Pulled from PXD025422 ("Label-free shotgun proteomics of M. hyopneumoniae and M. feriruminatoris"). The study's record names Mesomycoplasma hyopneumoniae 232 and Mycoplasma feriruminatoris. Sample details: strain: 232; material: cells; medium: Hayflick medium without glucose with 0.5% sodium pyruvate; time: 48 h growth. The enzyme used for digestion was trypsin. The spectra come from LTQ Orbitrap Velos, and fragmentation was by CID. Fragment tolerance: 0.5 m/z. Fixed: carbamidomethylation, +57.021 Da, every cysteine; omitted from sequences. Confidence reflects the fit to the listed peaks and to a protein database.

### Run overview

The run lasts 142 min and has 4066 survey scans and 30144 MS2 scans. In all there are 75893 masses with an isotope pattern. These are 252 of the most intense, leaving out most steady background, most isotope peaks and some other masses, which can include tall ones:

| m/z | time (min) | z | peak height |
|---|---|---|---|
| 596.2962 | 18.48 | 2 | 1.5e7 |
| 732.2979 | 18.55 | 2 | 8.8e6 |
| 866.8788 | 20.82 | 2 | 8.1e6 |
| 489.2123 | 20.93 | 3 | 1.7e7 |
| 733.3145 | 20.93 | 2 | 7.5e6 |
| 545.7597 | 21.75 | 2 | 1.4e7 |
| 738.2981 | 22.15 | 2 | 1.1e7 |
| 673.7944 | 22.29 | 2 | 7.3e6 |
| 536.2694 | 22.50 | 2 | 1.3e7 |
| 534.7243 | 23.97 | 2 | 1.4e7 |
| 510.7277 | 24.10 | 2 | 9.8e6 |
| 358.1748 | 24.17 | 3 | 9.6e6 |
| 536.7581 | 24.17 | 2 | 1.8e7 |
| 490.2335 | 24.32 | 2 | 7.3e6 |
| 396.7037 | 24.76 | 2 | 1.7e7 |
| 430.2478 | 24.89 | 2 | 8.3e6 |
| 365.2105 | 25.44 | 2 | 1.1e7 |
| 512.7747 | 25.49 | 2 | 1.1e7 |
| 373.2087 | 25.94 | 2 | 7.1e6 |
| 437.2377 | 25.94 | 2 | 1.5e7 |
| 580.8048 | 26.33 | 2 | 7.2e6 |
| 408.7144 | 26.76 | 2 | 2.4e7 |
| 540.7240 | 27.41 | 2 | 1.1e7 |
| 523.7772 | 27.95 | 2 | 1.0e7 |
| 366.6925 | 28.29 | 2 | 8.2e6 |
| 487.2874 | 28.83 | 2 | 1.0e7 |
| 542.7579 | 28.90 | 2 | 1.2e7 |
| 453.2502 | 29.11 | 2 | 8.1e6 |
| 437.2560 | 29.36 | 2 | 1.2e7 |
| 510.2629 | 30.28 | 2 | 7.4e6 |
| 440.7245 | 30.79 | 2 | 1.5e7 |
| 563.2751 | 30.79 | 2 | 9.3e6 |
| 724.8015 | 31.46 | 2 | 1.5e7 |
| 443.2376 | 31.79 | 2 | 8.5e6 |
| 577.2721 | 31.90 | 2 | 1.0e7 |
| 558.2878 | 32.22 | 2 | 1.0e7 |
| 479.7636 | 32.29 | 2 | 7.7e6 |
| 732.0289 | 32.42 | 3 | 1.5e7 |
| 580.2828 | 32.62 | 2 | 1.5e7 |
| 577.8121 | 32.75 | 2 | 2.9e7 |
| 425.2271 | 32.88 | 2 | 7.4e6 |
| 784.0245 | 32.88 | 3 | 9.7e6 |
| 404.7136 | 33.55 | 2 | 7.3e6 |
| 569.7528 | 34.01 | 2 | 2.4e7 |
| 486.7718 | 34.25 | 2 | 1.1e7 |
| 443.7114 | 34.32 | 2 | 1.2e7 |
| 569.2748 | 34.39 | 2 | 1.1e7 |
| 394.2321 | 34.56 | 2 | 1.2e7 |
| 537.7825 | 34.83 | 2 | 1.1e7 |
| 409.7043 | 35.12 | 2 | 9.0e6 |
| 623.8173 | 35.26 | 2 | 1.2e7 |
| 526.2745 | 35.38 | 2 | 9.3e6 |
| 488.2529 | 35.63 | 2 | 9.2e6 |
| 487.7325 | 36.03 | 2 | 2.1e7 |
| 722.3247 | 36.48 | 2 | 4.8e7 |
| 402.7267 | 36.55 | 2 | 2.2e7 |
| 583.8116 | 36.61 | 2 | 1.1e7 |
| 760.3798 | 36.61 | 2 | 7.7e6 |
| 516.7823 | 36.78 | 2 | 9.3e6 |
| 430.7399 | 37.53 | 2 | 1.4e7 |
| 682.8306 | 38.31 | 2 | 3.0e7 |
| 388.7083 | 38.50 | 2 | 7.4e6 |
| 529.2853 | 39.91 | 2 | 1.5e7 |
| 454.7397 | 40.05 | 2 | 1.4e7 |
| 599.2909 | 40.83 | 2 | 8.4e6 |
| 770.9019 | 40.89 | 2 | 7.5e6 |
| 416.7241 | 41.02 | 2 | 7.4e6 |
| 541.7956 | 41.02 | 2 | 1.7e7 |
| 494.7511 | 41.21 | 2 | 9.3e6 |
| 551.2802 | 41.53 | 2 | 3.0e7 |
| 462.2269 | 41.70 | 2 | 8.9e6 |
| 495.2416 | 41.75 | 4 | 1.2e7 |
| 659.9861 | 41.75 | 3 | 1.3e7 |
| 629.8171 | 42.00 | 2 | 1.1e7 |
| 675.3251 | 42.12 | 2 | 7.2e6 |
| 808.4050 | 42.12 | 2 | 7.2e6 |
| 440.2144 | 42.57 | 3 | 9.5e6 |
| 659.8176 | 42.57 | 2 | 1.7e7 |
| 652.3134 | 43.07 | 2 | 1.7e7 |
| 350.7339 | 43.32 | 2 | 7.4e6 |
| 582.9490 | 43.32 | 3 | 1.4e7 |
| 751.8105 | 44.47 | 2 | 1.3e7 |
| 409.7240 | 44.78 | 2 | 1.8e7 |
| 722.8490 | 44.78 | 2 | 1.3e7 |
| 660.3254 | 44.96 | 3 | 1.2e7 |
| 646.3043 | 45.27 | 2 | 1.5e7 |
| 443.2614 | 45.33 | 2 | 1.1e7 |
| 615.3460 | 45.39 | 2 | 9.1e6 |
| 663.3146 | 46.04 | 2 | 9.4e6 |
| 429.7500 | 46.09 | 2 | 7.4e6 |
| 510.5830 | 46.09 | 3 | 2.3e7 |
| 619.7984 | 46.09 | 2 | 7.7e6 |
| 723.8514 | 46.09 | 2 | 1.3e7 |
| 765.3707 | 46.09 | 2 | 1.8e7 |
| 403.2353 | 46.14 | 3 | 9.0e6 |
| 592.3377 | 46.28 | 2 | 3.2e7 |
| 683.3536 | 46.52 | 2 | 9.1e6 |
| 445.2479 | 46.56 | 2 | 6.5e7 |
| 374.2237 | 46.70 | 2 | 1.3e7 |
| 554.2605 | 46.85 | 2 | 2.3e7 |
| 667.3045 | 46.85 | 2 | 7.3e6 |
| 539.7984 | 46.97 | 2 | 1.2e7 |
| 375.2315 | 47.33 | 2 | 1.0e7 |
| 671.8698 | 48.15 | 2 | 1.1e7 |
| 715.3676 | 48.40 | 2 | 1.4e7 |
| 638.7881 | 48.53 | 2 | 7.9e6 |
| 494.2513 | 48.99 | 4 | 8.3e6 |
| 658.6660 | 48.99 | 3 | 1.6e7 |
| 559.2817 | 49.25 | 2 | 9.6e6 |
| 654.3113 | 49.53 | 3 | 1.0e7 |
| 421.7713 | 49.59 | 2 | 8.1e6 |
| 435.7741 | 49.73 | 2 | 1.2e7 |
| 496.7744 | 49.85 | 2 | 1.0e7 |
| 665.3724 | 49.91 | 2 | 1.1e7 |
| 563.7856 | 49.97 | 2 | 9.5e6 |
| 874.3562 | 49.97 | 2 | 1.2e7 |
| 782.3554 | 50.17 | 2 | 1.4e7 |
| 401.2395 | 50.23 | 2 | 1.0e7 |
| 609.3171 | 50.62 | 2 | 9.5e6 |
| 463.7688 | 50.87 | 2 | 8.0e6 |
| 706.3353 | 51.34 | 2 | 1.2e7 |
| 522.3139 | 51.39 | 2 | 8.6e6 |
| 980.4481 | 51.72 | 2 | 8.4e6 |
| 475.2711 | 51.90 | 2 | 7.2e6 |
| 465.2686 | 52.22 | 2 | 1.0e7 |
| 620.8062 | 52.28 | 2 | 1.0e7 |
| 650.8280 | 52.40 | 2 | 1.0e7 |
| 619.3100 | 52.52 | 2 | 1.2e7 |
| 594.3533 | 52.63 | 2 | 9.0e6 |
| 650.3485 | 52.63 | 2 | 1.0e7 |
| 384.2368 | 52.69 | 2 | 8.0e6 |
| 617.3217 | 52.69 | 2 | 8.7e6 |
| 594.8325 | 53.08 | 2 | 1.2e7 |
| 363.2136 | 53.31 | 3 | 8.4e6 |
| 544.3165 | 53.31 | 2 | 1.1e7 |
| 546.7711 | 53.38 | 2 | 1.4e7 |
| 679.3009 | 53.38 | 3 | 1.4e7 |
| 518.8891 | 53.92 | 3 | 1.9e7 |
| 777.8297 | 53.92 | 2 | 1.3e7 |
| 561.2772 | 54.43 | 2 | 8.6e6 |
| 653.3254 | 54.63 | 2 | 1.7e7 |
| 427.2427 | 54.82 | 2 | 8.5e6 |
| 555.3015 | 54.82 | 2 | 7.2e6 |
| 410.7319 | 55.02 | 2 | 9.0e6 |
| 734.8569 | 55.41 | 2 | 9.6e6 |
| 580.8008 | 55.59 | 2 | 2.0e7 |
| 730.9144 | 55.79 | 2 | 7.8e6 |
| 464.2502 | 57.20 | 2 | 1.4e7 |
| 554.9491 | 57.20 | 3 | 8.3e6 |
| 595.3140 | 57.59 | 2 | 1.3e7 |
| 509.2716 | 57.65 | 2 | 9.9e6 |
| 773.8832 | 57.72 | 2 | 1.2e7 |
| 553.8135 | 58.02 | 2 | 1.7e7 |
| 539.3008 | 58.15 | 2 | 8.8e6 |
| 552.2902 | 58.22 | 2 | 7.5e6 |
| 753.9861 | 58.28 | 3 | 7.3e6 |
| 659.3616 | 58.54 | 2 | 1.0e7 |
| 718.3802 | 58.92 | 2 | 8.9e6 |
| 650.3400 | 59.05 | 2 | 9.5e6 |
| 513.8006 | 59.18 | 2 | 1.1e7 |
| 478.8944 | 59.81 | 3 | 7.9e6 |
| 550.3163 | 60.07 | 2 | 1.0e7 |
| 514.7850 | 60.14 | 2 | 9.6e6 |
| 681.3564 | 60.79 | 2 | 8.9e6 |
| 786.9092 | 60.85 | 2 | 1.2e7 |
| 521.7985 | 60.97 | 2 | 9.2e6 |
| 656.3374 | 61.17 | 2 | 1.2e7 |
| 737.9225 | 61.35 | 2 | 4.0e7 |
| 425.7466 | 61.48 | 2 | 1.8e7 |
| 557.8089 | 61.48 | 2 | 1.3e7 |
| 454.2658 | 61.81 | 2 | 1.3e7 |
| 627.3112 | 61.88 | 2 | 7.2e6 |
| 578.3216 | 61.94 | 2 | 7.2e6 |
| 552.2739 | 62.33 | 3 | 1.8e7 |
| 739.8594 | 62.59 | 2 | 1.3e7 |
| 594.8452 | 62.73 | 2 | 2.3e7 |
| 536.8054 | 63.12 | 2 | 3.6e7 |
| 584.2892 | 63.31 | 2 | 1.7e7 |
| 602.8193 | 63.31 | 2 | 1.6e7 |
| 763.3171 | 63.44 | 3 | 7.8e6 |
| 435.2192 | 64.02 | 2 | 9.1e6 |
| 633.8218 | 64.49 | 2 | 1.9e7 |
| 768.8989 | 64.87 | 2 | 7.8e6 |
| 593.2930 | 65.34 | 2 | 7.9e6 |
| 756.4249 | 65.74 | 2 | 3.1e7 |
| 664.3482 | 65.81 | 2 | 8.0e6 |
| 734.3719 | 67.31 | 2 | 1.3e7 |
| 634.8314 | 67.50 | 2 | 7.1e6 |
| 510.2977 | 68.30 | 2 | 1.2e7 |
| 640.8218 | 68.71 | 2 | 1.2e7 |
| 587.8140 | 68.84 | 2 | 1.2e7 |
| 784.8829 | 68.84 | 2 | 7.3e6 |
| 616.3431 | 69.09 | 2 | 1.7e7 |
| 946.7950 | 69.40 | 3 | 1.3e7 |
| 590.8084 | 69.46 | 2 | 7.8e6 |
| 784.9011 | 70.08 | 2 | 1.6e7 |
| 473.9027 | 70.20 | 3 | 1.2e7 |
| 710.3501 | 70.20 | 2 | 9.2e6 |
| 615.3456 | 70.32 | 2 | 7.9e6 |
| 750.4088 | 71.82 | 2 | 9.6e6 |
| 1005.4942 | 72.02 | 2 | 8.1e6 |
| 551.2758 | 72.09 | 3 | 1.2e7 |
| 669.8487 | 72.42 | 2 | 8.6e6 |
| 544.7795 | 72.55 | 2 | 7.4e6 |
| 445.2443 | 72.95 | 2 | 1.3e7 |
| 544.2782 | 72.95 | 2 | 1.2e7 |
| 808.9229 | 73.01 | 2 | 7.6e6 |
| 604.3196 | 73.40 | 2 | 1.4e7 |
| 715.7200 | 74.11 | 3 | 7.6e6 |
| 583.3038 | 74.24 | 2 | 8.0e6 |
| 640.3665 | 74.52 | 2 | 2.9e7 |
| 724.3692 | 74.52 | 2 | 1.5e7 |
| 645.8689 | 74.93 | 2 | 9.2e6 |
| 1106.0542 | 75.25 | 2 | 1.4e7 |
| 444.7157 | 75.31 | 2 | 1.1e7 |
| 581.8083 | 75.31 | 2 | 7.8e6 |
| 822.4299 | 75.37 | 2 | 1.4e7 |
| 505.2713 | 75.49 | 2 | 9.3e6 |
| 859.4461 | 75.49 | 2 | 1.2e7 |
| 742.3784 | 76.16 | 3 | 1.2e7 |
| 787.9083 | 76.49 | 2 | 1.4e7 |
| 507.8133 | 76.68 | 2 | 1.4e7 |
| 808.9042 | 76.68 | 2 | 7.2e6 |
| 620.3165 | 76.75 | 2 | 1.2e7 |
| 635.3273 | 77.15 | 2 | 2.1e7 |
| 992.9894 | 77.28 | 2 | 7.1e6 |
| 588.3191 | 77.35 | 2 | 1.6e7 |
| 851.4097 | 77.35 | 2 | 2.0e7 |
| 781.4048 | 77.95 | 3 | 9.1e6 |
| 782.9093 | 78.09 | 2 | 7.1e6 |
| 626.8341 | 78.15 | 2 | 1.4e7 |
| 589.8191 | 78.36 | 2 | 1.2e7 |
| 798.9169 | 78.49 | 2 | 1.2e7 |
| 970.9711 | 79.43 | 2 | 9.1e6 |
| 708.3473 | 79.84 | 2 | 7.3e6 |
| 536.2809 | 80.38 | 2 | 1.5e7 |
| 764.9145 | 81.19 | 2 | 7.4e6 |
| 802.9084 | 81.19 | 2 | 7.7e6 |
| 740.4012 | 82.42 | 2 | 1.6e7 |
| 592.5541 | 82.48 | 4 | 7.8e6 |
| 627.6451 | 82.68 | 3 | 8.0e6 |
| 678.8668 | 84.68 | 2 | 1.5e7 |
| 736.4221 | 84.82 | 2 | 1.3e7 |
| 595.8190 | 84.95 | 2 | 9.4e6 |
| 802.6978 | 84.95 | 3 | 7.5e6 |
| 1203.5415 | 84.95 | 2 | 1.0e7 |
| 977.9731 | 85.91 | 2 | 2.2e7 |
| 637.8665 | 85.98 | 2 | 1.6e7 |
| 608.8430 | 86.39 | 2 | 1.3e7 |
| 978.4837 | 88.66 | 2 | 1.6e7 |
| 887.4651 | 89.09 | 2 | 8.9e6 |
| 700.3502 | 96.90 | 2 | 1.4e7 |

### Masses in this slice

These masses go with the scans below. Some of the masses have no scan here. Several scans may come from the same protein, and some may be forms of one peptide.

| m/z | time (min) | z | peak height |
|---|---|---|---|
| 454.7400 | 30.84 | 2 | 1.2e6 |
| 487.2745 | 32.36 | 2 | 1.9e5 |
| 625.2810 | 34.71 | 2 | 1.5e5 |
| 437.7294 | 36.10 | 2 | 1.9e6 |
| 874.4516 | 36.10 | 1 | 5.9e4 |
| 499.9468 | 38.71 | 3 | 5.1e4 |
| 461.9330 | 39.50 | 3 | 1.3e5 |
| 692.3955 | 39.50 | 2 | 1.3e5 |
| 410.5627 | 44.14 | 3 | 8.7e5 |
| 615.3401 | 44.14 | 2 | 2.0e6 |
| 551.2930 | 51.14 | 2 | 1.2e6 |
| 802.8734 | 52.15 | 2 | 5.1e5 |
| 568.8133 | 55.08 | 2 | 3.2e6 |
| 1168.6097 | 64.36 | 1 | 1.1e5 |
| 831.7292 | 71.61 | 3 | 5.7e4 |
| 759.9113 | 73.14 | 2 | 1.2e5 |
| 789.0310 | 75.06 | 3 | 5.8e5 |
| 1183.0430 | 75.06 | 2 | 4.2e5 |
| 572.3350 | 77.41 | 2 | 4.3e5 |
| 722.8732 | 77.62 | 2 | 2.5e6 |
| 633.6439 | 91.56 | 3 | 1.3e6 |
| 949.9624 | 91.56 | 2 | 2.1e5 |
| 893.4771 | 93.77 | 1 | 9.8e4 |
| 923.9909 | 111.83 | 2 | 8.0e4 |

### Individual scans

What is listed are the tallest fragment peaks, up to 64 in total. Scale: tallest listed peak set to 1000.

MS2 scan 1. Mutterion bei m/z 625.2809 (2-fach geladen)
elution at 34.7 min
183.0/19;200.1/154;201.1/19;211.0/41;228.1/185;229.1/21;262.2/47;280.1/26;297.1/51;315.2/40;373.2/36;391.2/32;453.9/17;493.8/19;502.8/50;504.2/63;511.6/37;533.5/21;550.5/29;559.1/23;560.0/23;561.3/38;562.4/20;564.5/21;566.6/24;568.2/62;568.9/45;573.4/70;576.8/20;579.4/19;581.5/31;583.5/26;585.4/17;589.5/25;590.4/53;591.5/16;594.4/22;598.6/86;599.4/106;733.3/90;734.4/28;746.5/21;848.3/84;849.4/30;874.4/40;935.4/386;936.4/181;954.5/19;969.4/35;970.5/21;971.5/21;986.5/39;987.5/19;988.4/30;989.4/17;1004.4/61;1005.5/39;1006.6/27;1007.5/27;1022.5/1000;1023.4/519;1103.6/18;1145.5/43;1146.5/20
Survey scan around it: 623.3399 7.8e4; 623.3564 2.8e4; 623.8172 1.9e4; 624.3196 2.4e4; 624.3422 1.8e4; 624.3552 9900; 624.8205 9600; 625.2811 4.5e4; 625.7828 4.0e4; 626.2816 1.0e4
Candidate: NLSSDNDLEDK
Reliability: near certain, 99%
Alternative assignments: none close
Source protein: Protein GrpE (grpE, Q602D9, Mesomycoplasma hyopneumoniae)
Fragment matches: 200.1 -> a2, 211.0 -> b2-NH3, 228.1 -> b2, 262.2 -> y2, 297.1 -> b3-H2O, 315.2 -> b3, 373.2 -> y3-H2O, 391.2 -> y3, 504.2 -> y4, 568.2 -> y10++, 733.3 -> y6, 734.4 -> y6 M+1, 848.3 -> y7, 849.4 -> y7 M+1, 935.4 -> y8, 936.4 -> y8 M+1, 988.4 -> b9, 989.4 -> b9 M+1, 1004.4 -> y9-H2O, 1022.5 -> y9, 1023.4 -> y9 M+1

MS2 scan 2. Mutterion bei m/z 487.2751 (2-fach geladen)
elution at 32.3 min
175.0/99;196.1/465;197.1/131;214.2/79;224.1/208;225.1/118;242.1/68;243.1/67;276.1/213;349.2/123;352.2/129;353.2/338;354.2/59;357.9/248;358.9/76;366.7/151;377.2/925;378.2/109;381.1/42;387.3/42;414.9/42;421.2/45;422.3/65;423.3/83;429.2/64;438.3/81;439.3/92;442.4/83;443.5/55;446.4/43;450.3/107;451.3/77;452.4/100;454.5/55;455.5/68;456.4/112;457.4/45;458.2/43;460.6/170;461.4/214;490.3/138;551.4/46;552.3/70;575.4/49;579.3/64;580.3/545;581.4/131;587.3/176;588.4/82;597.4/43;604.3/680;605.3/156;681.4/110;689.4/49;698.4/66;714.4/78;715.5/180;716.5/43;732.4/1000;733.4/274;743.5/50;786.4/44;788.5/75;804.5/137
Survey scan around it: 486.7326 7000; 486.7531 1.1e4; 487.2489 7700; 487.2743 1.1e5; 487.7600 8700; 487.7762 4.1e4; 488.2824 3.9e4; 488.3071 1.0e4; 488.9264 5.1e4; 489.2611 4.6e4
Candidate: QIQNLTTR
Reliability: near certain, 99%
Alternative assignments: none close
Source protein: Protein GrpE (grpE, Q602D9, Mesomycoplasma hyopneumoniae)
Fragment matches: 175.0 -> y1, 214.2 -> a2, 224.1 -> b2-H2O, 242.1 -> b2, 276.1 -> y2, 352.2 -> b3-H2O, 353.2 -> b3-NH3, 354.2 -> b3-NH3 M+1, 366.7 -> y6++, 377.2 -> y3, 378.2 -> y3 M+1, 423.3 -> y7++, 490.3 -> y4, 579.3 -> b5-H2O, 580.3 -> b5-NH3, 581.4 -> b5-NH3 M+1, 587.3 -> y5-NH3, 588.4 -> y5-NH3 M+1, 597.4 -> b5, 604.3 -> y5, 605.3 -> y5 M+1, 681.4 -> b6-NH3, 698.4 -> b6, 714.4 -> y6-H2O, 732.4 -> y6, 733.4 -> y6 M+1

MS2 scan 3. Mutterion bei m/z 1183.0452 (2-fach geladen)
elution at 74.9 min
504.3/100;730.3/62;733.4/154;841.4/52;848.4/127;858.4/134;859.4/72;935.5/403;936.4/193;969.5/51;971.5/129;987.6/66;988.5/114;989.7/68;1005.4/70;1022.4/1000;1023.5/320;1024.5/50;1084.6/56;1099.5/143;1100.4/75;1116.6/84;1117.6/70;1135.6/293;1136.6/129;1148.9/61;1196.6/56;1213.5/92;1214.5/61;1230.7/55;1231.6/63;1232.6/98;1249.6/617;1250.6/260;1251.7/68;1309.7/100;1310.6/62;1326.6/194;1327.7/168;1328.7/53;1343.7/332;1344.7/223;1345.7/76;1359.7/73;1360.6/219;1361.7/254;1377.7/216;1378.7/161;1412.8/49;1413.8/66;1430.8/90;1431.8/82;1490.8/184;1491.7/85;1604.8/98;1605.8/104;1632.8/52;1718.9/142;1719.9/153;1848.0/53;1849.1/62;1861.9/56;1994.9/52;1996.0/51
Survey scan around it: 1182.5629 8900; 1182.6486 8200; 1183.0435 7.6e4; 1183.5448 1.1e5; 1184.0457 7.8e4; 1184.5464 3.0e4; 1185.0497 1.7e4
Against scan 1, this peptide measures about 1115.53 Da heavier. The peaks in common include that scan's y4, y6, y7, y8 and y9. Shifted by that mass: scan 1's b2 to 1343.7 (b11 here), b3 to 1430.8 (b12 here), y2 to 1377.7 (y12 here).
Candidate: LQEFENNLQNLSSDNDLEDK
Reliability: near certain, 99%
Alternative assignments: none close
Source protein: Protein GrpE (grpE, Q602D9, Mesomycoplasma hyopneumoniae)
Fragment matches: 504.3 -> y4, 733.4 -> y6, 848.4 -> y7, 858.4 -> b7-NH3, 859.4 -> b7-NH3 M+1, 935.5 -> y8, 936.4 -> y8 M+1, 971.5 -> b8-NH3, 988.5 -> b8, 989.7 -> b8 M+1, 1005.4 -> y9-NH3, 1022.4 -> y9, 1023.5 -> y9 M+1, 1099.5 -> b9-NH3, 1100.4 -> b9-NH3 M+1, 1116.6 -> b9, 1135.6 -> y10, 1136.6 -> y10 M+1, 1230.7 -> b10, 1231.6 -> y11-H2O, 1232.6 -> y11-NH3, 1249.6 -> y11, 1250.6 -> y11 M+1, 1326.6 -> b11-NH3, 1327.7 -> b11-NH3 M+1, 1343.7 -> b11, 1344.7 -> b11 M+1, 1359.7 -> y12-H2O, 1360.6 -> y12-NH3, 1377.7 -> y12, 1378.7 -> y12 M+1, 1412.8 -> b12-H2O, 1413.8 -> b12-NH3, 1430.8 -> b12, 1431.8 -> b12 M+1, 1490.8 -> y13, 1491.7 -> y13 M+1, 1604.8 -> y14, 1605.8 -> y14 M+1, 1632.8 -> b14, 1718.9 -> y15, 1719.9 -> y15 M+1, 1848.0 -> y16, 1849.1 -> y16 M+1, 1861.9 -> b16, 1994.9 -> y17, 1996.0 -> y17 M+1

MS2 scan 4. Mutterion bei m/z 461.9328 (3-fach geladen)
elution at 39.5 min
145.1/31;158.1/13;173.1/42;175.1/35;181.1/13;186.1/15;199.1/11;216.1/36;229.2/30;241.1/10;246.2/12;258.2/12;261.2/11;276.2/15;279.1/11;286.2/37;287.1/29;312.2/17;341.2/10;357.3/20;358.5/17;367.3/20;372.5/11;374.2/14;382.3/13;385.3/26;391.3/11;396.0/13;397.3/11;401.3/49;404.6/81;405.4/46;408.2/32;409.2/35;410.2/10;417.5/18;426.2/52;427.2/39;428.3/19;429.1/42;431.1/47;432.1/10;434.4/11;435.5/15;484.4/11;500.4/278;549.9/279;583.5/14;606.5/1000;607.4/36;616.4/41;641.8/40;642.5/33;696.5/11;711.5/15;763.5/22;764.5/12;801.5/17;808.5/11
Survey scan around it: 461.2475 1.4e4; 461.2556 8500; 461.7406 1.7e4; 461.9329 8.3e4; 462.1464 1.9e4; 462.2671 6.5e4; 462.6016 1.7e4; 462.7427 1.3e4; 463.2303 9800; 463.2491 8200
Candidate: TALVVVGKPNEEK
Reliability: near certain, 99%
Alternative assignments: none close
Source protein: Protein GrpE (grpE, Q602D9, Mesomycoplasma hyopneumoniae)
Fragment matches: 145.1 -> a2, 173.1 -> b2, 286.2 -> b3, 385.3 -> b4, 401.3 -> y7++, 404.6 -> y11+++, 500.4 -> y9++, 549.9 -> y10++, 606.5 -> y11++, 616.4 -> y5, 641.8 -> y12++

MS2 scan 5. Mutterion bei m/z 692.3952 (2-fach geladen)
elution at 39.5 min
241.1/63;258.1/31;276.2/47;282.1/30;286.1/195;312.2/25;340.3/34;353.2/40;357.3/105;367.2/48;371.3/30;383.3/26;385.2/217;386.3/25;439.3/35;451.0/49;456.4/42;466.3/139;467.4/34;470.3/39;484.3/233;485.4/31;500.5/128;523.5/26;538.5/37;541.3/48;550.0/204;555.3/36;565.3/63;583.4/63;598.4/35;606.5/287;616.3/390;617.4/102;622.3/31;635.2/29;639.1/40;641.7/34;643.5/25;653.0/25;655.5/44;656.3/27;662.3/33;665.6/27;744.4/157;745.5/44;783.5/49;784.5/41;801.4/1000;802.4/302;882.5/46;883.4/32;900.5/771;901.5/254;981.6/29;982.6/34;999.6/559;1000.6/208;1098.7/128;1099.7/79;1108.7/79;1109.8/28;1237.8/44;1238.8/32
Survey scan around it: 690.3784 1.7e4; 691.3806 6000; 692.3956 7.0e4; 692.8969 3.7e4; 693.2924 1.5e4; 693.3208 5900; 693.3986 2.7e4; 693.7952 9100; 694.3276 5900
The same neutral mass as scan 4, in a different charge state and at about the same time. Recurring here: scan 4's b3, b4, y5, y9++, y10++ and y11++.
Candidate: TALVVVGKPNEEK
Reliability: near certain, 99%
Alternative assignments: none close
Source protein: Protein GrpE (grpE, Q602D9, Mesomycoplasma hyopneumoniae)
Fragment matches: 276.2 -> y2, 286.1 -> b3, 357.3 -> a4, 367.2 -> b4-H2O, 385.2 -> b4, 386.3 -> b4 M+1, 451.0 -> y8++, 456.4 -> a5, 466.3 -> b5-H2O, 467.4 -> b5-H2O M+1, 484.3 -> b5, 485.4 -> b5 M+1, 500.5 -> y9++, 550.0 -> y10++, 565.3 -> b6-H2O, 583.4 -> b6, 598.4 -> y5-H2O, 606.5 -> y11++, 616.3 -> y5, 617.4 -> y5 M+1, 744.4 -> y6, 745.5 -> y6 M+1, 783.5 -> y7-H2O, 801.4 -> y7, 802.4 -> y7 M+1, 882.5 -> y8-H2O, 900.5 -> y8, 901.5 -> y8 M+1, 981.6 -> y9-H2O, 982.6 -> y9-NH3, 999.6 -> y9, 1000.6 -> y9 M+1, 1098.7 -> y10, 1099.7 -> y10 M+1, 1108.7 -> b11, 1109.8 -> b11 M+1, 1237.8 -> b12, 1238.8 -> b12 M+1

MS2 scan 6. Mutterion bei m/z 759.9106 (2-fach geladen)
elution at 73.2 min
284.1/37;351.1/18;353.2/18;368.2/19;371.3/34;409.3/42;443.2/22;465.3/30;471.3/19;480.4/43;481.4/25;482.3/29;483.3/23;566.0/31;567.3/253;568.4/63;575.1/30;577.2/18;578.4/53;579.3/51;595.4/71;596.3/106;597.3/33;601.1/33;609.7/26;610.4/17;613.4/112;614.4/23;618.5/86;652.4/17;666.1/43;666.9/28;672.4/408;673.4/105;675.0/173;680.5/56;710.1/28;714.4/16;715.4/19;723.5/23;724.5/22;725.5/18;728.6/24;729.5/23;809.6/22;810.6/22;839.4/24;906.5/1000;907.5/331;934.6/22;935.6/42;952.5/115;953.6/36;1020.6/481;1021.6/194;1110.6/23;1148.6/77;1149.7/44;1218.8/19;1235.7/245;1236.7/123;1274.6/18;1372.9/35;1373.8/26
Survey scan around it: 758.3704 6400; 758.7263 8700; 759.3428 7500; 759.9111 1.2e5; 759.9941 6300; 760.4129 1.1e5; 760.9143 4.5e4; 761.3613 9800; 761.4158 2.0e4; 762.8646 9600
Candidate: GLISQNPEISAYVK
Reliability: near certain, 99%
Alternative assignments: none close
Source protein: Protein GrpE (grpE, Q602D9, Mesomycoplasma hyopneumoniae)
Fragment matches: 284.1 -> b3, 371.3 -> b4, 409.3 -> y3, 480.4 -> y4, 482.3 -> b5-NH3, 567.3 -> y5, 568.4 -> y5 M+1, 595.4 -> b6-H2O, 596.3 -> b6-NH3, 597.3 -> b6-NH3 M+1, 613.4 -> b6, 614.4 -> b6 M+1, 618.5 -> y11++, 675.0 -> y12++, 680.5 -> y6, 809.6 -> y7, 839.4 -> b8, 906.5 -> y8, 907.5 -> y8 M+1, 934.6 -> b9-H2O, 935.6 -> b9-NH3, 952.5 -> b9, 953.6 -> b9 M+1, 1020.6 -> y9, 1110.6 -> b11, 1148.6 -> y10, 1149.7 -> y10 M+1, 1235.7 -> y11, 1236.7 -> y11 M+1, 1372.9 -> b13, 1373.8 -> b13 M+1

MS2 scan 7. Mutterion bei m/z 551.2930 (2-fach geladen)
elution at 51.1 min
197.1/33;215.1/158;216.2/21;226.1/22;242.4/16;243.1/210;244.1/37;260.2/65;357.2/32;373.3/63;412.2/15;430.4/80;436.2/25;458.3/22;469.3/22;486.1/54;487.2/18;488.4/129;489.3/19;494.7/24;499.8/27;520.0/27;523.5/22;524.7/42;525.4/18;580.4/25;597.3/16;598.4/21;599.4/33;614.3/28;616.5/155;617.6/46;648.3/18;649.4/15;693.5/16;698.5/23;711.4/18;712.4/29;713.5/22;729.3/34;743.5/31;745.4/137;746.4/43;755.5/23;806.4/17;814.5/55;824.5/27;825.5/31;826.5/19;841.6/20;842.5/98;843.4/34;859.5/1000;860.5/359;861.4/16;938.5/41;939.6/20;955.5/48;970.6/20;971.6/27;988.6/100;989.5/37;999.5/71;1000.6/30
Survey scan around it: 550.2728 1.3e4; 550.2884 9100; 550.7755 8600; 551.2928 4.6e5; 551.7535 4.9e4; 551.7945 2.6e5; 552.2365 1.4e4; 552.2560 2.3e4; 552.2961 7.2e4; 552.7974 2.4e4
Candidate: LENEQDLLK
Reliability: near certain, 99%
Alternative assignments: none close
Source protein: Protein GrpE (grpE, Q602D9, Mesomycoplasma hyopneumoniae)
Fragment matches: 215.1 -> a2, 243.1 -> b2, 260.2 -> y2, 357.2 -> b3, 373.3 -> y3, 430.4 -> y7++, 458.3 -> a4, 469.3 -> b4-NH3, 488.4 -> y4, 489.3 -> y4 M+1, 598.4 -> y5-H2O, 599.4 -> y5-NH3, 614.3 -> b5, 616.5 -> y5, 617.6 -> y5 M+1, 712.4 -> b6-NH3, 729.3 -> b6, 745.4 -> y6, 746.4 -> y6 M+1, 842.5 -> b7 or y7-NH3, 859.5 -> y7, 860.5 -> y7 M+1, 938.5 -> b8-NH3, 939.6 -> b8-NH3 M+1, 955.5 -> b8, 971.6 -> y8-NH3, 988.6 -> y8, 989.5 -> y8 M+1

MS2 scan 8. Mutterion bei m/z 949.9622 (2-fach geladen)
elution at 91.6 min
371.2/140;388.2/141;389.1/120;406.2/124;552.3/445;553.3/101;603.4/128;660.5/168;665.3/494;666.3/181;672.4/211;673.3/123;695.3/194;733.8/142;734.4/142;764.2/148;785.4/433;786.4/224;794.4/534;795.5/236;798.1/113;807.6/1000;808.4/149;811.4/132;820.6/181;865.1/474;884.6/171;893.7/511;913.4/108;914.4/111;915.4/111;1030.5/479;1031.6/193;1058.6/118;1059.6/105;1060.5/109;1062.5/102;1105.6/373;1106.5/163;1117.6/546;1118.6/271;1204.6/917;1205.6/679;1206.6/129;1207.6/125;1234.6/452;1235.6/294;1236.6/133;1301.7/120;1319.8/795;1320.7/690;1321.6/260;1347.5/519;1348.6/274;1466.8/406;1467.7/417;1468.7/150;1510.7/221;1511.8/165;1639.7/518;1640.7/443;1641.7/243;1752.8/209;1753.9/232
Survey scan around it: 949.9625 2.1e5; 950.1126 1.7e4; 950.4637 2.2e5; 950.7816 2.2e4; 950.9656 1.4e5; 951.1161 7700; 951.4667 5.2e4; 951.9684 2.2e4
Candidate: IGDFFDSSVHEIYEIK
Reliability: near certain, 99%
Alternative assignments: none close
Source protein: Protein GrpE (grpE, Q602D9, Mesomycoplasma hyopneumoniae)
Fragment matches: 371.2 -> y3-H2O, 552.3 -> y4, 553.3 -> y4 M+1, 660.5 -> y11++, 665.3 -> y5, 666.3 -> y5 M+1, 695.3 -> b6, 733.8 -> y12++, 764.2 -> b7-H2O, 794.4 -> y6, 795.5 -> y6 M+1, 807.6 -> y13++, 820.6 -> b14++, 865.1 -> y14++, 884.6 -> y15-H2O++, 893.7 -> y15++, 913.4 -> y7-H2O, 914.4 -> y7-NH3, 1030.5 -> y8, 1031.6 -> y8 M+1, 1105.6 -> b10, 1106.5 -> b10 M+1, 1117.6 -> y9, 1118.6 -> y9 M+1, 1204.6 -> y10, 1205.6 -> y10 M+1, 1234.6 -> b11, 1235.6 -> b11 M+1, 1301.7 -> y11-H2O, 1319.8 -> y11, 1320.7 -> y11 M+1, 1347.5 -> b12, 1348.6 -> b12 M+1, 1466.8 -> y12, 1467.7 -> y12 M+1, 1510.7 -> b13, 1511.8 -> b13 M+1, 1639.7 -> b14, 1640.7 -> b14 M+1, 1752.8 -> b15, 1753.9 -> b15 M+1

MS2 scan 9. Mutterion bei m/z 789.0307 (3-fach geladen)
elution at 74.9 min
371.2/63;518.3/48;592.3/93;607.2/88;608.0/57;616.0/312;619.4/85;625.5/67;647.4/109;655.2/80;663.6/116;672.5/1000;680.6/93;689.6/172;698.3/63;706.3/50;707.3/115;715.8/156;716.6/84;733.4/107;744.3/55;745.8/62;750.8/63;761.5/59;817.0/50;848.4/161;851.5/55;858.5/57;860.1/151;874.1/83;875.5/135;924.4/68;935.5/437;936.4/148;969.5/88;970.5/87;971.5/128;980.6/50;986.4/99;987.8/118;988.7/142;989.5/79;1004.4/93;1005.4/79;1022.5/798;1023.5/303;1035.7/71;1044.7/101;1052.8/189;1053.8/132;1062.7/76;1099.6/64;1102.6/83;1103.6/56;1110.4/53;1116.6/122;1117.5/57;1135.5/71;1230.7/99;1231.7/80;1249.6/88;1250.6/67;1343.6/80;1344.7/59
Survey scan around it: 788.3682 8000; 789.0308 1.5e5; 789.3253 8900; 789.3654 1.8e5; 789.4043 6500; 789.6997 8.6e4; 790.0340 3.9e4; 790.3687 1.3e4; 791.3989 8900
Same neutral mass as scan 3, at another charge and at about the same time. The peaks in common include that scan's b9, b10, y6, y7, y8, y9, y10 and y11.
Candidate: LQEFENNLQNLSSDNDLEDK
Reliability: near certain, 99%
Alternative assignments: none close
Source protein: Protein GrpE (grpE, Q602D9, Mesomycoplasma hyopneumoniae)
Fragment matches: 371.2 -> b3, 518.3 -> b4, 616.0 -> b10++, 619.4 -> y5, 625.5 -> y11++, 647.4 -> b5, 663.6 -> b11-H2O++, 672.5 -> b11++, 680.6 -> y12-H2O++, 689.6 -> y12++, 715.8 -> b12++, 733.4 -> y6, 744.3 -> b6-NH3, 761.5 -> b6, 817.0 -> b14++, 848.4 -> y7, 858.5 -> b7-NH3, 860.1 -> y15++, 874.1 -> b15++, 875.5 -> b7, 924.4 -> y16++, 935.5 -> y8, 936.4 -> y8 M+1, 971.5 -> b8-NH3, 1004.4 -> y9-H2O, 1022.5 -> y9, 1023.5 -> y9 M+1, 1052.8 -> b18++, 1062.7 -> y18++, 1099.6 -> b9-NH3, 1116.6 -> b9, 1135.5 -> y10, 1230.7 -> b10, 1231.7 -> b10 M+1, 1249.6 -> y11, 1250.6 -> y11 M+1

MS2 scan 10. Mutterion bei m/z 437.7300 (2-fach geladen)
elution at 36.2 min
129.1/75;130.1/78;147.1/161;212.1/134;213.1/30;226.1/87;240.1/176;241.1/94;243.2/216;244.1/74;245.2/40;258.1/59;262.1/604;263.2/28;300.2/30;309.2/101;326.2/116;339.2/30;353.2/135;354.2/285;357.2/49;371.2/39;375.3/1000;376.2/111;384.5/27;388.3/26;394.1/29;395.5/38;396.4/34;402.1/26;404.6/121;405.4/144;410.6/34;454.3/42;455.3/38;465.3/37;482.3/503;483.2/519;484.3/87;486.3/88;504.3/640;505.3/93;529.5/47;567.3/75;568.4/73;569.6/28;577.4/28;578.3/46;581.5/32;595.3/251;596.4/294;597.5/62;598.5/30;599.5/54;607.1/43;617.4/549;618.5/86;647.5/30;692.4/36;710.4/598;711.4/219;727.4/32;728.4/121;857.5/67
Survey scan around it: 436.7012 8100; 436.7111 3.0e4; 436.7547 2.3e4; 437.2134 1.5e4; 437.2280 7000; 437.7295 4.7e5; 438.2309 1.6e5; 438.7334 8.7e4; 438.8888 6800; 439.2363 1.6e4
Candidate: QELEIDK
Reliability: near certain, 99%
Alternative assignments: none close
Source protein: Protein GrpE (grpE, Q602D9, Mesomycoplasma hyopneumoniae)
Fragment matches: 129.1 -> y1-H2O, 130.1 -> y1-NH3, 147.1 -> y1, 240.1 -> b2-H2O, 258.1 -> b2, 262.1 -> y2, 309.2 -> y5++, 353.2 -> b3-H2O, 354.2 -> b3-NH3, 357.2 -> y3-H2O, 371.2 -> b3, 375.3 -> y3, 376.2 -> y3 M+1, 482.3 -> b4-H2O, 483.2 -> b4-NH3, 484.3 -> b4-NH3 M+1, 486.3 -> y4-H2O, 504.3 -> y4, 505.3 -> y4 M+1, 595.3 -> b5-H2O, 596.4 -> b5-NH3, 597.5 -> b5-NH3 M+1, 599.5 -> y5-H2O, 617.4 -> y5, 618.5 -> y5 M+1, 710.4 -> b6-H2O, 711.4 -> b6-H2O M+1, 728.4 -> b6

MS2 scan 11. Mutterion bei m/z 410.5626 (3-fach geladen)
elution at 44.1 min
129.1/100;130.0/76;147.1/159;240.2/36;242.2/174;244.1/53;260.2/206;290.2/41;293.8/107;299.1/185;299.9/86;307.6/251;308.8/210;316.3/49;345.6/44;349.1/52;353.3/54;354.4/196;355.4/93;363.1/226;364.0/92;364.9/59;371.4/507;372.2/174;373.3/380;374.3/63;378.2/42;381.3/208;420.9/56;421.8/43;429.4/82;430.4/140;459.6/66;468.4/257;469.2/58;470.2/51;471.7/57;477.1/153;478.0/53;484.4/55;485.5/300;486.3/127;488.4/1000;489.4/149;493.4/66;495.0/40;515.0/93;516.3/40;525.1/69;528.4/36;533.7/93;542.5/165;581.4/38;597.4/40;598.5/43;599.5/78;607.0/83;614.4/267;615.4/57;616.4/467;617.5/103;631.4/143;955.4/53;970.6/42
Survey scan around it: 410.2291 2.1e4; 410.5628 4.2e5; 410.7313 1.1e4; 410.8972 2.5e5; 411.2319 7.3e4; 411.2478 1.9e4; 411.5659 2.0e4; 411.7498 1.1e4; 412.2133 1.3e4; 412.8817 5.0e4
Relative to scan 7, the neutral mass is about 128.09 Da heavier. Recurring here: that scan's y2, y3, y4, y5 and y7++.
Candidate: KLENEQDLLK
Reliability: near certain, 99%
Alternative assignments: none close
Source protein: Protein GrpE (grpE, Q602D9, Mesomycoplasma hyopneumoniae)
Fragment matches: 129.1 -> y1-H2O, 147.1 -> y1, 242.2 -> b2, 260.2 -> y2, 307.6 -> b5++, 353.3 -> b3-H2O, 371.4 -> b3 or b6++, 373.3 -> y3, 374.3 -> y3 M+1, 429.4 -> b7++, 430.4 -> y7++, 468.4 -> b4-NH3, 469.2 -> b4-NH3 M+1, 485.5 -> b8++ or b4, 488.4 -> y4, 489.4 -> y4 M+1, 495.0 -> y8++, 542.5 -> b9++ or y9-H2O++, 614.4 -> b5, 615.4 -> b5 M+1, 616.4 -> y5, 617.5 -> y5 M+1, 970.6 -> b8

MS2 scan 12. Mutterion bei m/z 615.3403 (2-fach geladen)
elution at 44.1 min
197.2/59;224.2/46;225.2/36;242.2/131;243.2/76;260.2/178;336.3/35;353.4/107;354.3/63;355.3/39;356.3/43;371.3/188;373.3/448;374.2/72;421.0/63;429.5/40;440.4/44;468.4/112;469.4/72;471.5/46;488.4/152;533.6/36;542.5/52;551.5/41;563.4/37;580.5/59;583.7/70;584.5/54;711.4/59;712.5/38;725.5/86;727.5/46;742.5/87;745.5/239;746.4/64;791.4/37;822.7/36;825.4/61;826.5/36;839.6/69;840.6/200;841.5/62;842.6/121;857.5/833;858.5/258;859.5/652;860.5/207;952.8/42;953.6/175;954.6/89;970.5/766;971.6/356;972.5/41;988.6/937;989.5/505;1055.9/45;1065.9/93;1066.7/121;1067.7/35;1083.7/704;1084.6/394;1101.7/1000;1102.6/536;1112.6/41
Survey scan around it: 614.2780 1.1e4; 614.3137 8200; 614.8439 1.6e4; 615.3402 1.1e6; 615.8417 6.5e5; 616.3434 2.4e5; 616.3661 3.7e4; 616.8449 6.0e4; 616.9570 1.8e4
Same neutral mass as scan 11, in a different charge state and at about the same time. Shared peaks include scan 11's b2, b8, y2, y3 and y4.
Candidate: KLENEQDLLK
Reliability: near certain, 99%
Alternative assignments: none close
Source protein: Protein GrpE (grpE, Q602D9, Mesomycoplasma hyopneumoniae)
Fragment matches: 224.2 -> b2-H2O, 242.2 -> b2, 260.2 -> y2, 353.4 -> b3-H2O, 356.3 -> y3-NH3, 371.3 -> b3, 373.3 -> y3, 374.2 -> y3 M+1, 468.4 -> b4-NH3, 488.4 -> y4, 551.5 -> y9++, 727.5 -> y6-H2O, 742.5 -> b6, 745.5 -> y6, 746.4 -> y6 M+1, 842.6 -> y7-NH3, 857.5 -> b7, 858.5 -> b7 M+1, 859.5 -> y7, 860.5 -> y7 M+1, 970.5 -> b8, 971.6 -> b8 M+1, 988.6 -> y8, 989.5 -> y8 M+1, 1083.7 -> b9, 1084.6 -> b9 M+1, 1101.7 -> y9, 1102.6 -> y9 M+1

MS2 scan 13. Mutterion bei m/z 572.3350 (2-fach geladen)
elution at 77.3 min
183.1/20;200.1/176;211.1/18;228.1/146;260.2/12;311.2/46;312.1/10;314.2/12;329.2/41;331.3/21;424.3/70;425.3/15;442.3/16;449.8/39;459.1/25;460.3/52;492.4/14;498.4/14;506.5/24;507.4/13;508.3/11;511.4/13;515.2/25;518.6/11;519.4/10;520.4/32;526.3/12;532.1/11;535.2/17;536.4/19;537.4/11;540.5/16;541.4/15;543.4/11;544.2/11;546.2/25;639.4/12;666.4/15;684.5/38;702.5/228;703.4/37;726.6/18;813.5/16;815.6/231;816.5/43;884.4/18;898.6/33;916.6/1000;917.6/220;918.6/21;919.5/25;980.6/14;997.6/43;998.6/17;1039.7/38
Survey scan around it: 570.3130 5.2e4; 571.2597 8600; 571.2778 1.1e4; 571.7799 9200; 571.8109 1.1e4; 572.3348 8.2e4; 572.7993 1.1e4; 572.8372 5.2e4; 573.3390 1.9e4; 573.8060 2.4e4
Candidate: NITLEIEAIK
Reliability: near certain, 99%
Alternative assignments: none close
Source protein: Protein GrpE (grpE, Q602D9, Mesomycoplasma hyopneumoniae)
Fragment matches: 200.1 -> a2, 228.1 -> b2, 311.2 -> b3-H2O, 329.2 -> b3, 331.3 -> y3, 424.3 -> b4-H2O, 449.8 -> y8-H2O++, 460.3 -> y4, 506.5 -> y9-H2O++, 702.5 -> y6, 703.4 -> y6 M+1, 815.6 -> y7, 816.5 -> y7 M+1, 898.6 -> y8-H2O, 916.6 -> y8, 917.6 -> y8 M+1, 997.6 -> b9, 998.6 -> b9 M+1

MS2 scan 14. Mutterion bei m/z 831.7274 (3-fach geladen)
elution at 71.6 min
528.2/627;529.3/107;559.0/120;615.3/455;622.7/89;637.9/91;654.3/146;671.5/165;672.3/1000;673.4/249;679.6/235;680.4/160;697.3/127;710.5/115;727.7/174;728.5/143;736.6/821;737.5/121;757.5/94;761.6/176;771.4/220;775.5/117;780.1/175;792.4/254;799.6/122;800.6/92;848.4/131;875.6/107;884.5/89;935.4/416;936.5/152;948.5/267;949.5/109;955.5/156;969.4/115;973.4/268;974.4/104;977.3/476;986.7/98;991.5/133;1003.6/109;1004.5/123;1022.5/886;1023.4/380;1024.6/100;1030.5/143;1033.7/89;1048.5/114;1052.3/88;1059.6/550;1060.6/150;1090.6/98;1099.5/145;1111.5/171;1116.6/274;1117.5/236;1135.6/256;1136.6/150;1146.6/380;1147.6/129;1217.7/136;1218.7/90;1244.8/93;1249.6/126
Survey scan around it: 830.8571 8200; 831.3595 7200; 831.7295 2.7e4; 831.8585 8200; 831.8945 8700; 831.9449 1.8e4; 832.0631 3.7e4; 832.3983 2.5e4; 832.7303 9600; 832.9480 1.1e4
Relative to scan 3, this peptide measures about 128.08 Da heavier. Recurring here: that scan's y7, y8, y9, y10 and y11. Moved by the same mass: that scan's b9 to 1244.8 (b10 here).
Candidate: KLQEFENNLQNLSSDNDLEDK
Reliability: very likely, 90%
Alternative assignments: none close
Source protein: Protein GrpE (grpE, Q602D9, Mesomycoplasma hyopneumoniae)
Fragment matches: 559.0 -> b9++, 736.6 -> b12++, 757.5 -> b6-H2O, 775.5 -> b6, 780.1 -> b13++, 848.4 -> y7, 935.4 -> y8, 936.5 -> y8 M+1, 1003.6 -> b8, 1004.5 -> y9-H2O, 1022.5 -> y9, 1023.4 -> y9 M+1, 1052.3 -> b18++, 1116.6 -> b9 or b19++, 1135.6 -> y10, 1136.6 -> y10 M+1, 1244.8 -> b10, 1249.6 -> y11

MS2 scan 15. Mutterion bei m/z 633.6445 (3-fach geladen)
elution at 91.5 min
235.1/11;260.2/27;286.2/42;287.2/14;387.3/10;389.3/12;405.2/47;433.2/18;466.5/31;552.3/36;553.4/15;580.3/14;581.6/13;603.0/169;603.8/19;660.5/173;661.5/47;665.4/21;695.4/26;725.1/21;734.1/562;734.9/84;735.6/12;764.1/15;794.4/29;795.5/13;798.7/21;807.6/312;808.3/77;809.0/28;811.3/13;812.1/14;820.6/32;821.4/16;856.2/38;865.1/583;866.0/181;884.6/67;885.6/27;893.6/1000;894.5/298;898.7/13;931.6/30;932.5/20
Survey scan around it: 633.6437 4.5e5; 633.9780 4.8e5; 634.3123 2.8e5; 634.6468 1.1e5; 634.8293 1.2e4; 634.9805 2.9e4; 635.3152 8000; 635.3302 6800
Same neutral mass as scan 8, in a different charge state and at about the same time. Shared peaks include that scan's y4, y5, y6, y11++, y12++, y13++, y14++ and y15++.
Candidate: IGDFFDSSVHEIYEIK
Reliability: near certain, 99%
Alternative assignments: none close
Source protein: Protein GrpE (grpE, Q602D9, Mesomycoplasma hyopneumoniae)
Fragment matches: 260.2 -> y2, 286.2 -> b3, 405.2 -> a4, 466.5 -> y7++, 552.3 -> y4, 553.4 -> y4 M+1, 603.0 -> y10++, 660.5 -> y11++, 665.4 -> y5, 695.4 -> b6, 734.1 -> y12++, 794.4 -> y6, 795.5 -> y6 M+1, 807.6 -> y13++, 820.6 -> b14++, 865.1 -> y14++, 884.6 -> y15-H2O++, 893.6 -> y15++, 931.6 -> y7, 932.5 -> y7 M+1

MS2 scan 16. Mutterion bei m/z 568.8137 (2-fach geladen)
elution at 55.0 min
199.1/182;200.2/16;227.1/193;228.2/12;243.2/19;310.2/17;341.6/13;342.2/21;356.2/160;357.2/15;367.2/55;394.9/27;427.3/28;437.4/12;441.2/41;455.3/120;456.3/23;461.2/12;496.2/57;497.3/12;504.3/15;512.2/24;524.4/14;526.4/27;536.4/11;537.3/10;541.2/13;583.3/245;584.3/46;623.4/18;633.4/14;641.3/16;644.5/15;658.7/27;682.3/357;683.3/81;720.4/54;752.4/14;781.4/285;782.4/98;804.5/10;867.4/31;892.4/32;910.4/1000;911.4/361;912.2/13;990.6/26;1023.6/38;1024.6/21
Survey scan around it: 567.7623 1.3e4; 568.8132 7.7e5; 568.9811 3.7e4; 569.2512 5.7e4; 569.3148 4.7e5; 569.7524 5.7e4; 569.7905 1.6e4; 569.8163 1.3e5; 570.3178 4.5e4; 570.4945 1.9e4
Candidate: IIEVVSEGYK
Reliability: toss-up, 50%
Alternative assignments: ILEVVSEGYK [toss-up, 50%]
Source protein: Protein GrpE (grpE, Q602D9, Mesomycoplasma hyopneumoniae)
Fragment matches (best match): 199.1 -> a2, 227.1 -> b2, 310.2 -> y2, 356.2 -> b3, 357.2 -> b3 M+1, 367.2 -> y3, 427.3 -> a4, 455.3 -> b4, 456.3 -> b4 M+1, 496.2 -> y4, 497.3 -> y4 M+1, 512.2 -> y9++, 526.4 -> a5, 583.3 -> y5, 584.3 -> y5 M+1, 682.3 -> y6, 683.3 -> y6 M+1, 781.4 -> y7, 782.4 -> y7 M+1, 892.4 -> y8-H2O, 910.4 -> y8, 911.4 -> y8 M+1, 990.6 -> b9, 1023.6 -> y9, 1024.6 -> y9 M+1

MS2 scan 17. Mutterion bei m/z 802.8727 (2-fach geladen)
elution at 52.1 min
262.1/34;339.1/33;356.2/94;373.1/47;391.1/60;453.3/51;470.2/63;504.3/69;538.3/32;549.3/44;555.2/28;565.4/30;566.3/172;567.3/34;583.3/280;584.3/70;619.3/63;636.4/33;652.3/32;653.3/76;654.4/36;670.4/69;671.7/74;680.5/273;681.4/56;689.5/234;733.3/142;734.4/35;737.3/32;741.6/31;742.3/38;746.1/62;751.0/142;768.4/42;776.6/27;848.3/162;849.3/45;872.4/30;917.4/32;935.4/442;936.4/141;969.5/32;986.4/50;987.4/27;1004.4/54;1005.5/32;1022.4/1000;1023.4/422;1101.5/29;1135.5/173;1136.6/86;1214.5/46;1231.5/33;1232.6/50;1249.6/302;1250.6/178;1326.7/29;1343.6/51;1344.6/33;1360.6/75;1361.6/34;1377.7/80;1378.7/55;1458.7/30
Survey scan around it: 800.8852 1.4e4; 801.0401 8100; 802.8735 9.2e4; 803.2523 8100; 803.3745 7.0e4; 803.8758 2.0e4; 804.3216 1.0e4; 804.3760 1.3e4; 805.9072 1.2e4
Relative to scan 1, the neutral mass is about 355.18 Da heavier. The peaks in common include scan 1's y2, y3, y4, y6, y7, y8 and y9. Moved by the same mass: that scan's b2 to 583.3 (b5 here), b3 to 670.4 (b6 here), b9 to 1343.6 (b12 here).
Candidate: NLQNLSSDNDLEDK
Reliability: near certain, 99%
Alternative assignments: none close
Source protein: Protein GrpE (grpE, Q602D9, Mesomycoplasma hyopneumoniae)
Fragment matches: 262.1 -> y2, 339.1 -> b3-NH3, 356.2 -> b3, 373.1 -> y3-H2O, 391.1 -> y3, 453.3 -> b4-NH3, 470.2 -> b4, 504.3 -> y4, 555.2 -> a5, 565.4 -> b5-H2O, 566.3 -> b5-NH3, 567.3 -> b5-NH3 M+1, 583.3 -> b5, 584.3 -> b5 M+1, 619.3 -> y5, 652.3 -> b6-H2O, 653.3 -> b6-NH3, 654.4 -> b6-NH3 M+1, 670.4 -> b6, 680.5 -> y12-H2O++, 689.5 -> y12++, 733.3 -> y6, 734.4 -> y6 M+1, 848.3 -> y7, 849.3 -> y7 M+1, 872.4 -> b8, 917.4 -> y8-H2O, 935.4 -> y8, 936.4 -> y8 M+1, 969.5 -> b9-NH3, 986.4 -> b9, 987.4 -> b9 M+1, 1004.4 -> y9-H2O, 1022.4 -> y9, 1023.4 -> y9 M+1, 1101.5 -> b10, 1135.5 -> y10, 1136.6 -> y10 M+1, 1214.5 -> b11, 1231.5 -> y11-H2O, 1232.6 -> y11-NH3, 1249.6 -> y11, 1250.6 -> y11 M+1, 1326.7 -> b12-NH3, 1343.6 -> b12, 1344.6 -> b12 M+1, 1360.6 -> y12-NH3, 1361.6 -> y12-NH3 M+1, 1377.7 -> y12, 1378.7 -> y12 M+1, 1458.7 -> b13

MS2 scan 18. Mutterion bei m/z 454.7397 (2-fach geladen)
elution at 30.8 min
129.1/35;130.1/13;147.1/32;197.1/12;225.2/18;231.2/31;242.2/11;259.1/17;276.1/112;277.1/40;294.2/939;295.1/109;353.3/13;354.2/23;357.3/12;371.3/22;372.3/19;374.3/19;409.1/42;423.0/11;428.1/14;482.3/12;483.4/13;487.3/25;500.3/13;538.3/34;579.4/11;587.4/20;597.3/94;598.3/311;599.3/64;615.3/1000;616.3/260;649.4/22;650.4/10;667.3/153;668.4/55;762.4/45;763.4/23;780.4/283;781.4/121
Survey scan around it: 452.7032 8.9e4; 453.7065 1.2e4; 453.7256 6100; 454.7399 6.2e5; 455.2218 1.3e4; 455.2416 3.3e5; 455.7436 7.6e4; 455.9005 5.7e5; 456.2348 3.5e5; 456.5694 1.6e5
Candidate: KLEEDFK
Reliability: near certain, 99%
Alternative assignments: none close
Source protein: Protein GrpE (grpE, Q602D9, Mesomycoplasma hyopneumoniae)
Fragment matches: 129.1 -> y1-H2O, 147.1 -> y1, 276.1 -> y2-H2O, 294.2 -> y2, 354.2 -> b3-NH3, 371.3 -> b3, 409.1 -> y3, 500.3 -> b4, 538.3 -> y4, 597.3 -> b5-H2O, 598.3 -> b5-NH3, 599.3 -> b5-NH3 M+1, 615.3 -> b5, 616.3 -> b5 M+1, 649.4 -> y5-H2O, 650.4 -> y5-H2O M+1, 667.3 -> y5, 668.4 -> y5 M+1, 780.4 -> y6, 781.4 -> y6 M+1

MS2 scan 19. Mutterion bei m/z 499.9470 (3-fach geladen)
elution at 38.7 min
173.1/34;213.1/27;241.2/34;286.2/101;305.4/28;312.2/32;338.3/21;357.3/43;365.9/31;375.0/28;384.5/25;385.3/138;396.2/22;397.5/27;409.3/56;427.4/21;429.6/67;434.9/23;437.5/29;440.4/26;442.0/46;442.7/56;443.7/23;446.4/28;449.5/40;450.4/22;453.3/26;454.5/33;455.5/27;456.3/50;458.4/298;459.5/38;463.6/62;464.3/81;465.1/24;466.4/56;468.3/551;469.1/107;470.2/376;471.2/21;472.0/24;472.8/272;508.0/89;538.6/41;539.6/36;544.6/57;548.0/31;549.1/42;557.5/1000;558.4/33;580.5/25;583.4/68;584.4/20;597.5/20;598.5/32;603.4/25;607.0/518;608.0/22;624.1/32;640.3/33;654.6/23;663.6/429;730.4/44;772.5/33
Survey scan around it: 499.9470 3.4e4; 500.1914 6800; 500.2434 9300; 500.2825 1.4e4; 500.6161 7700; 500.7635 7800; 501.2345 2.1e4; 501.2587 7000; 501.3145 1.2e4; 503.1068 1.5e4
Against scan 4, this peptide measures about 114.04 Da heavier. Shared peaks include that scan's b2, b3 and b4. Shifted by that mass, divided by the ion's charge: scan 4's y5 to 730.4 (y6 here), y7++ to 458.4 (y8++ here), y9++ to 557.5 (y10++ here), y10++ to 607.0 (y11++ here), y11++ to 663.6 (y12++ here).
Candidate: TALVVVGKPNEEKN
Reliability: near certain, 99%
Alternative assignments: none close
Source protein: Protein GrpE (grpE, Q602D9, Mesomycoplasma hyopneumoniae)
Fragment matches: 173.1 -> b2, 286.2 -> b3, 385.3 -> b4, 458.4 -> y8++, 508.0 -> y9++, 557.5 -> y10++, 583.4 -> b6, 584.4 -> b6 M+1, 607.0 -> y11++, 663.6 -> y12++, 730.4 -> y6

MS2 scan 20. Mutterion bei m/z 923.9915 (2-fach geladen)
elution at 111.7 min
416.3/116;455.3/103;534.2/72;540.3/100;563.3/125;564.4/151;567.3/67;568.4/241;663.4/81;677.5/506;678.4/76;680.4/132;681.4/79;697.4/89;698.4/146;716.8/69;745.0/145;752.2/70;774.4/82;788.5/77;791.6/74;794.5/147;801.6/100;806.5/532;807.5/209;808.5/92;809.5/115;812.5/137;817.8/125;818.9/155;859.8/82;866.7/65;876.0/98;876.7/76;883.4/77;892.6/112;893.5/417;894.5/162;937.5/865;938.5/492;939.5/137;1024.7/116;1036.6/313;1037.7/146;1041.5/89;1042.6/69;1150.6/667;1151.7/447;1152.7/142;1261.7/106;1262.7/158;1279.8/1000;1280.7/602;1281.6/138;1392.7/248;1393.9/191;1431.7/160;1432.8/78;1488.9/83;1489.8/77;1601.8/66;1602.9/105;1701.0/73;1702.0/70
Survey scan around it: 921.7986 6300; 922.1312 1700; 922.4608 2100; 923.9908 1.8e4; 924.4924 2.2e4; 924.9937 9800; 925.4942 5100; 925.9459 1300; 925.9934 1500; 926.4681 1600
Candidate: LVNQIENVMENFGLVK
Reliability: near certain, 99%
Alternative assignments: none close
Source protein: Protein GrpE (grpE, Q602D9, Mesomycoplasma hyopneumoniae)
Fragment matches: 416.3 -> y4, 455.3 -> b4, 540.3 -> a5, 563.3 -> y5, 568.4 -> b5, 677.5 -> y6, 678.4 -> y6 M+1, 680.4 -> b6-NH3, 697.4 -> b6, 788.5 -> y7-H2O, 794.5 -> b7-NH3, 806.5 -> y7, 807.5 -> y7 M+1, 892.6 -> b8-H2O, 893.5 -> b8-NH3, 894.5 -> b8-NH3 M+1, 937.5 -> y8, 938.5 -> y8 M+1, 1036.6 -> y9, 1037.7 -> y9 M+1, 1041.5 -> b9, 1042.6 -> b9 M+1, 1150.6 -> y10, 1151.7 -> y10 M+1, 1261.7 -> y11-H2O, 1262.7 -> y11-NH3, 1279.8 -> y11, 1280.7 -> y11 M+1, 1392.7 -> y12, 1393.9 -> y12 M+1, 1431.7 -> b12, 1432.8 -> b12 M+1, 1488.9 -> b13, 1489.8 -> b13 M+1, 1601.8 -> b14, 1701.0 -> b15, 1702.0 -> b15 M+1

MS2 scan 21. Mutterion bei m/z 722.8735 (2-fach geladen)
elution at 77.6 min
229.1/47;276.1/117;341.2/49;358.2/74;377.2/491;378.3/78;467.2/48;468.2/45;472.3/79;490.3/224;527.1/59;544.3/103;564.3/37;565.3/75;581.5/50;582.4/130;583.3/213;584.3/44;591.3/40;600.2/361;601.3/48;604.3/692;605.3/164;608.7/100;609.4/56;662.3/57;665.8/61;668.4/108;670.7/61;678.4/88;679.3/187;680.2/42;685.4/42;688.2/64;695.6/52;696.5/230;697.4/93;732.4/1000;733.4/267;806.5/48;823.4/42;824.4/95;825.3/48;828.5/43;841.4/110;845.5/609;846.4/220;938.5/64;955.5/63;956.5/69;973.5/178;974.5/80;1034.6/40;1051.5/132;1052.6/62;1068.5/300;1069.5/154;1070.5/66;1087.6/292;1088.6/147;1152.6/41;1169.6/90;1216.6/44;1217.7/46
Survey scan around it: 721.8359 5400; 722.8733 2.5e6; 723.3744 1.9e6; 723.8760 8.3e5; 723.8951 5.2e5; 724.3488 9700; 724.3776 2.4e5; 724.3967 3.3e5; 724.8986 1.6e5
Compared with scan 2, the neutral mass is about 471.20 Da heavier. Shared peaks include that scan's y2, y3, y4, y5 and y6. Shifted by that mass: that scan's b5 to 1068.5 (b9 here), b6 to 1169.6 (b10 here).
Candidate: DLENQIQNLTTR
Reliability: near certain, 99%
Alternative assignments: none close
Source protein: Protein GrpE (grpE, Q602D9, Mesomycoplasma hyopneumoniae)
Fragment matches: 229.1 -> b2, 276.1 -> y2, 358.2 -> b3, 377.2 -> y3, 378.3 -> y3 M+1, 490.3 -> y4, 544.3 -> y9++, 582.4 -> b5-H2O, 583.3 -> b5-NH3, 584.3 -> b5-NH3 M+1, 600.2 -> b5, 601.3 -> b5 M+1, 604.3 -> y5, 605.3 -> y5 M+1, 608.7 -> y10++, 685.4 -> a6, 732.4 -> y6, 733.4 -> y6 M+1, 823.4 -> b7-H2O, 824.4 -> b7-NH3, 825.3 -> b7-NH3 M+1, 828.5 -> y7-NH3, 841.4 -> b7, 845.5 -> y7, 846.4 -> y7 M+1, 938.5 -> b8-NH3, 955.5 -> b8, 956.5 -> y8-NH3, 973.5 -> y8, 974.5 -> y8 M+1, 1051.5 -> b9-NH3, 1052.6 -> b9-NH3 M+1, 1068.5 -> b9, 1087.6 -> y9, 1088.6 -> y9 M+1, 1152.6 -> b10-NH3, 1169.6 -> b10, 1216.6 -> y10

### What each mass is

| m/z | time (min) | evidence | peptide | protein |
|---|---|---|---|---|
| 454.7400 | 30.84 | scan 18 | KLEEDFK | grpE |
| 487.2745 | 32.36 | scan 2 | QIQNLTTR | grpE |
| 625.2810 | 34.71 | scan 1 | NLSSDNDLEDK | grpE |
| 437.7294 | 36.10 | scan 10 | QELEIDK | grpE |
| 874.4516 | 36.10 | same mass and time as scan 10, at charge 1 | QELEIDK | grpE |
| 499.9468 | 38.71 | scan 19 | TALVVVGKPNEEKN | grpE |
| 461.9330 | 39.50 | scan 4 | TALVVVGKPNEEK | grpE |
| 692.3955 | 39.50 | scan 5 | TALVVVGKPNEEK | grpE |
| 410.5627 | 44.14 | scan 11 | KLENEQDLLK | grpE |
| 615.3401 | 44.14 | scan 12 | KLENEQDLLK | grpE |
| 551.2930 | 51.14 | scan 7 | LENEQDLLK | grpE |
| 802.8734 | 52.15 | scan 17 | NLQNLSSDNDLEDK | grpE |
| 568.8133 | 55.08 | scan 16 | IIEVVSEGYK (I or L uncertain) | grpE |
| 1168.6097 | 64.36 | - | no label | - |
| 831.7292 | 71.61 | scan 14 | KLQEFENNLQNLSSDNDLEDK | grpE |
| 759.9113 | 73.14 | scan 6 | GLISQNPEISAYVK | grpE |
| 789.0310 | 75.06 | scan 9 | LQEFENNLQNLSSDNDLEDK | grpE |
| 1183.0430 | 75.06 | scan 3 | LQEFENNLQNLSSDNDLEDK | grpE |
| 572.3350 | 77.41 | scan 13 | NITLEIEAIK | grpE |
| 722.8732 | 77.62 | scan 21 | DLENQIQNLTTR | grpE |
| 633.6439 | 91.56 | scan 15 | IGDFFDSSVHEIYEIK | grpE |
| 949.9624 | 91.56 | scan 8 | IGDFFDSSVHEIYEIK | grpE |
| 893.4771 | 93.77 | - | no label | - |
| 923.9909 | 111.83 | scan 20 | LVNQIENVMENFGLVK | grpE |

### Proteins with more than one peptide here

- Scans 1, 2, 3, 4, 5, 6, 7, 8, 9, 10, 11, 12, 13, 14, 15, 16, 17, 18, 19, 20 and 21: 17 peptides of Protein GrpE (grpE, Q602D9, Mesomycoplasma hyopneumoniae). These scans cover residues 7-27, 36-42, 66-87, 94-100, 124-133, 158-171, 176-191, 196-211, 218-227 and 235-248 of its 248 residues.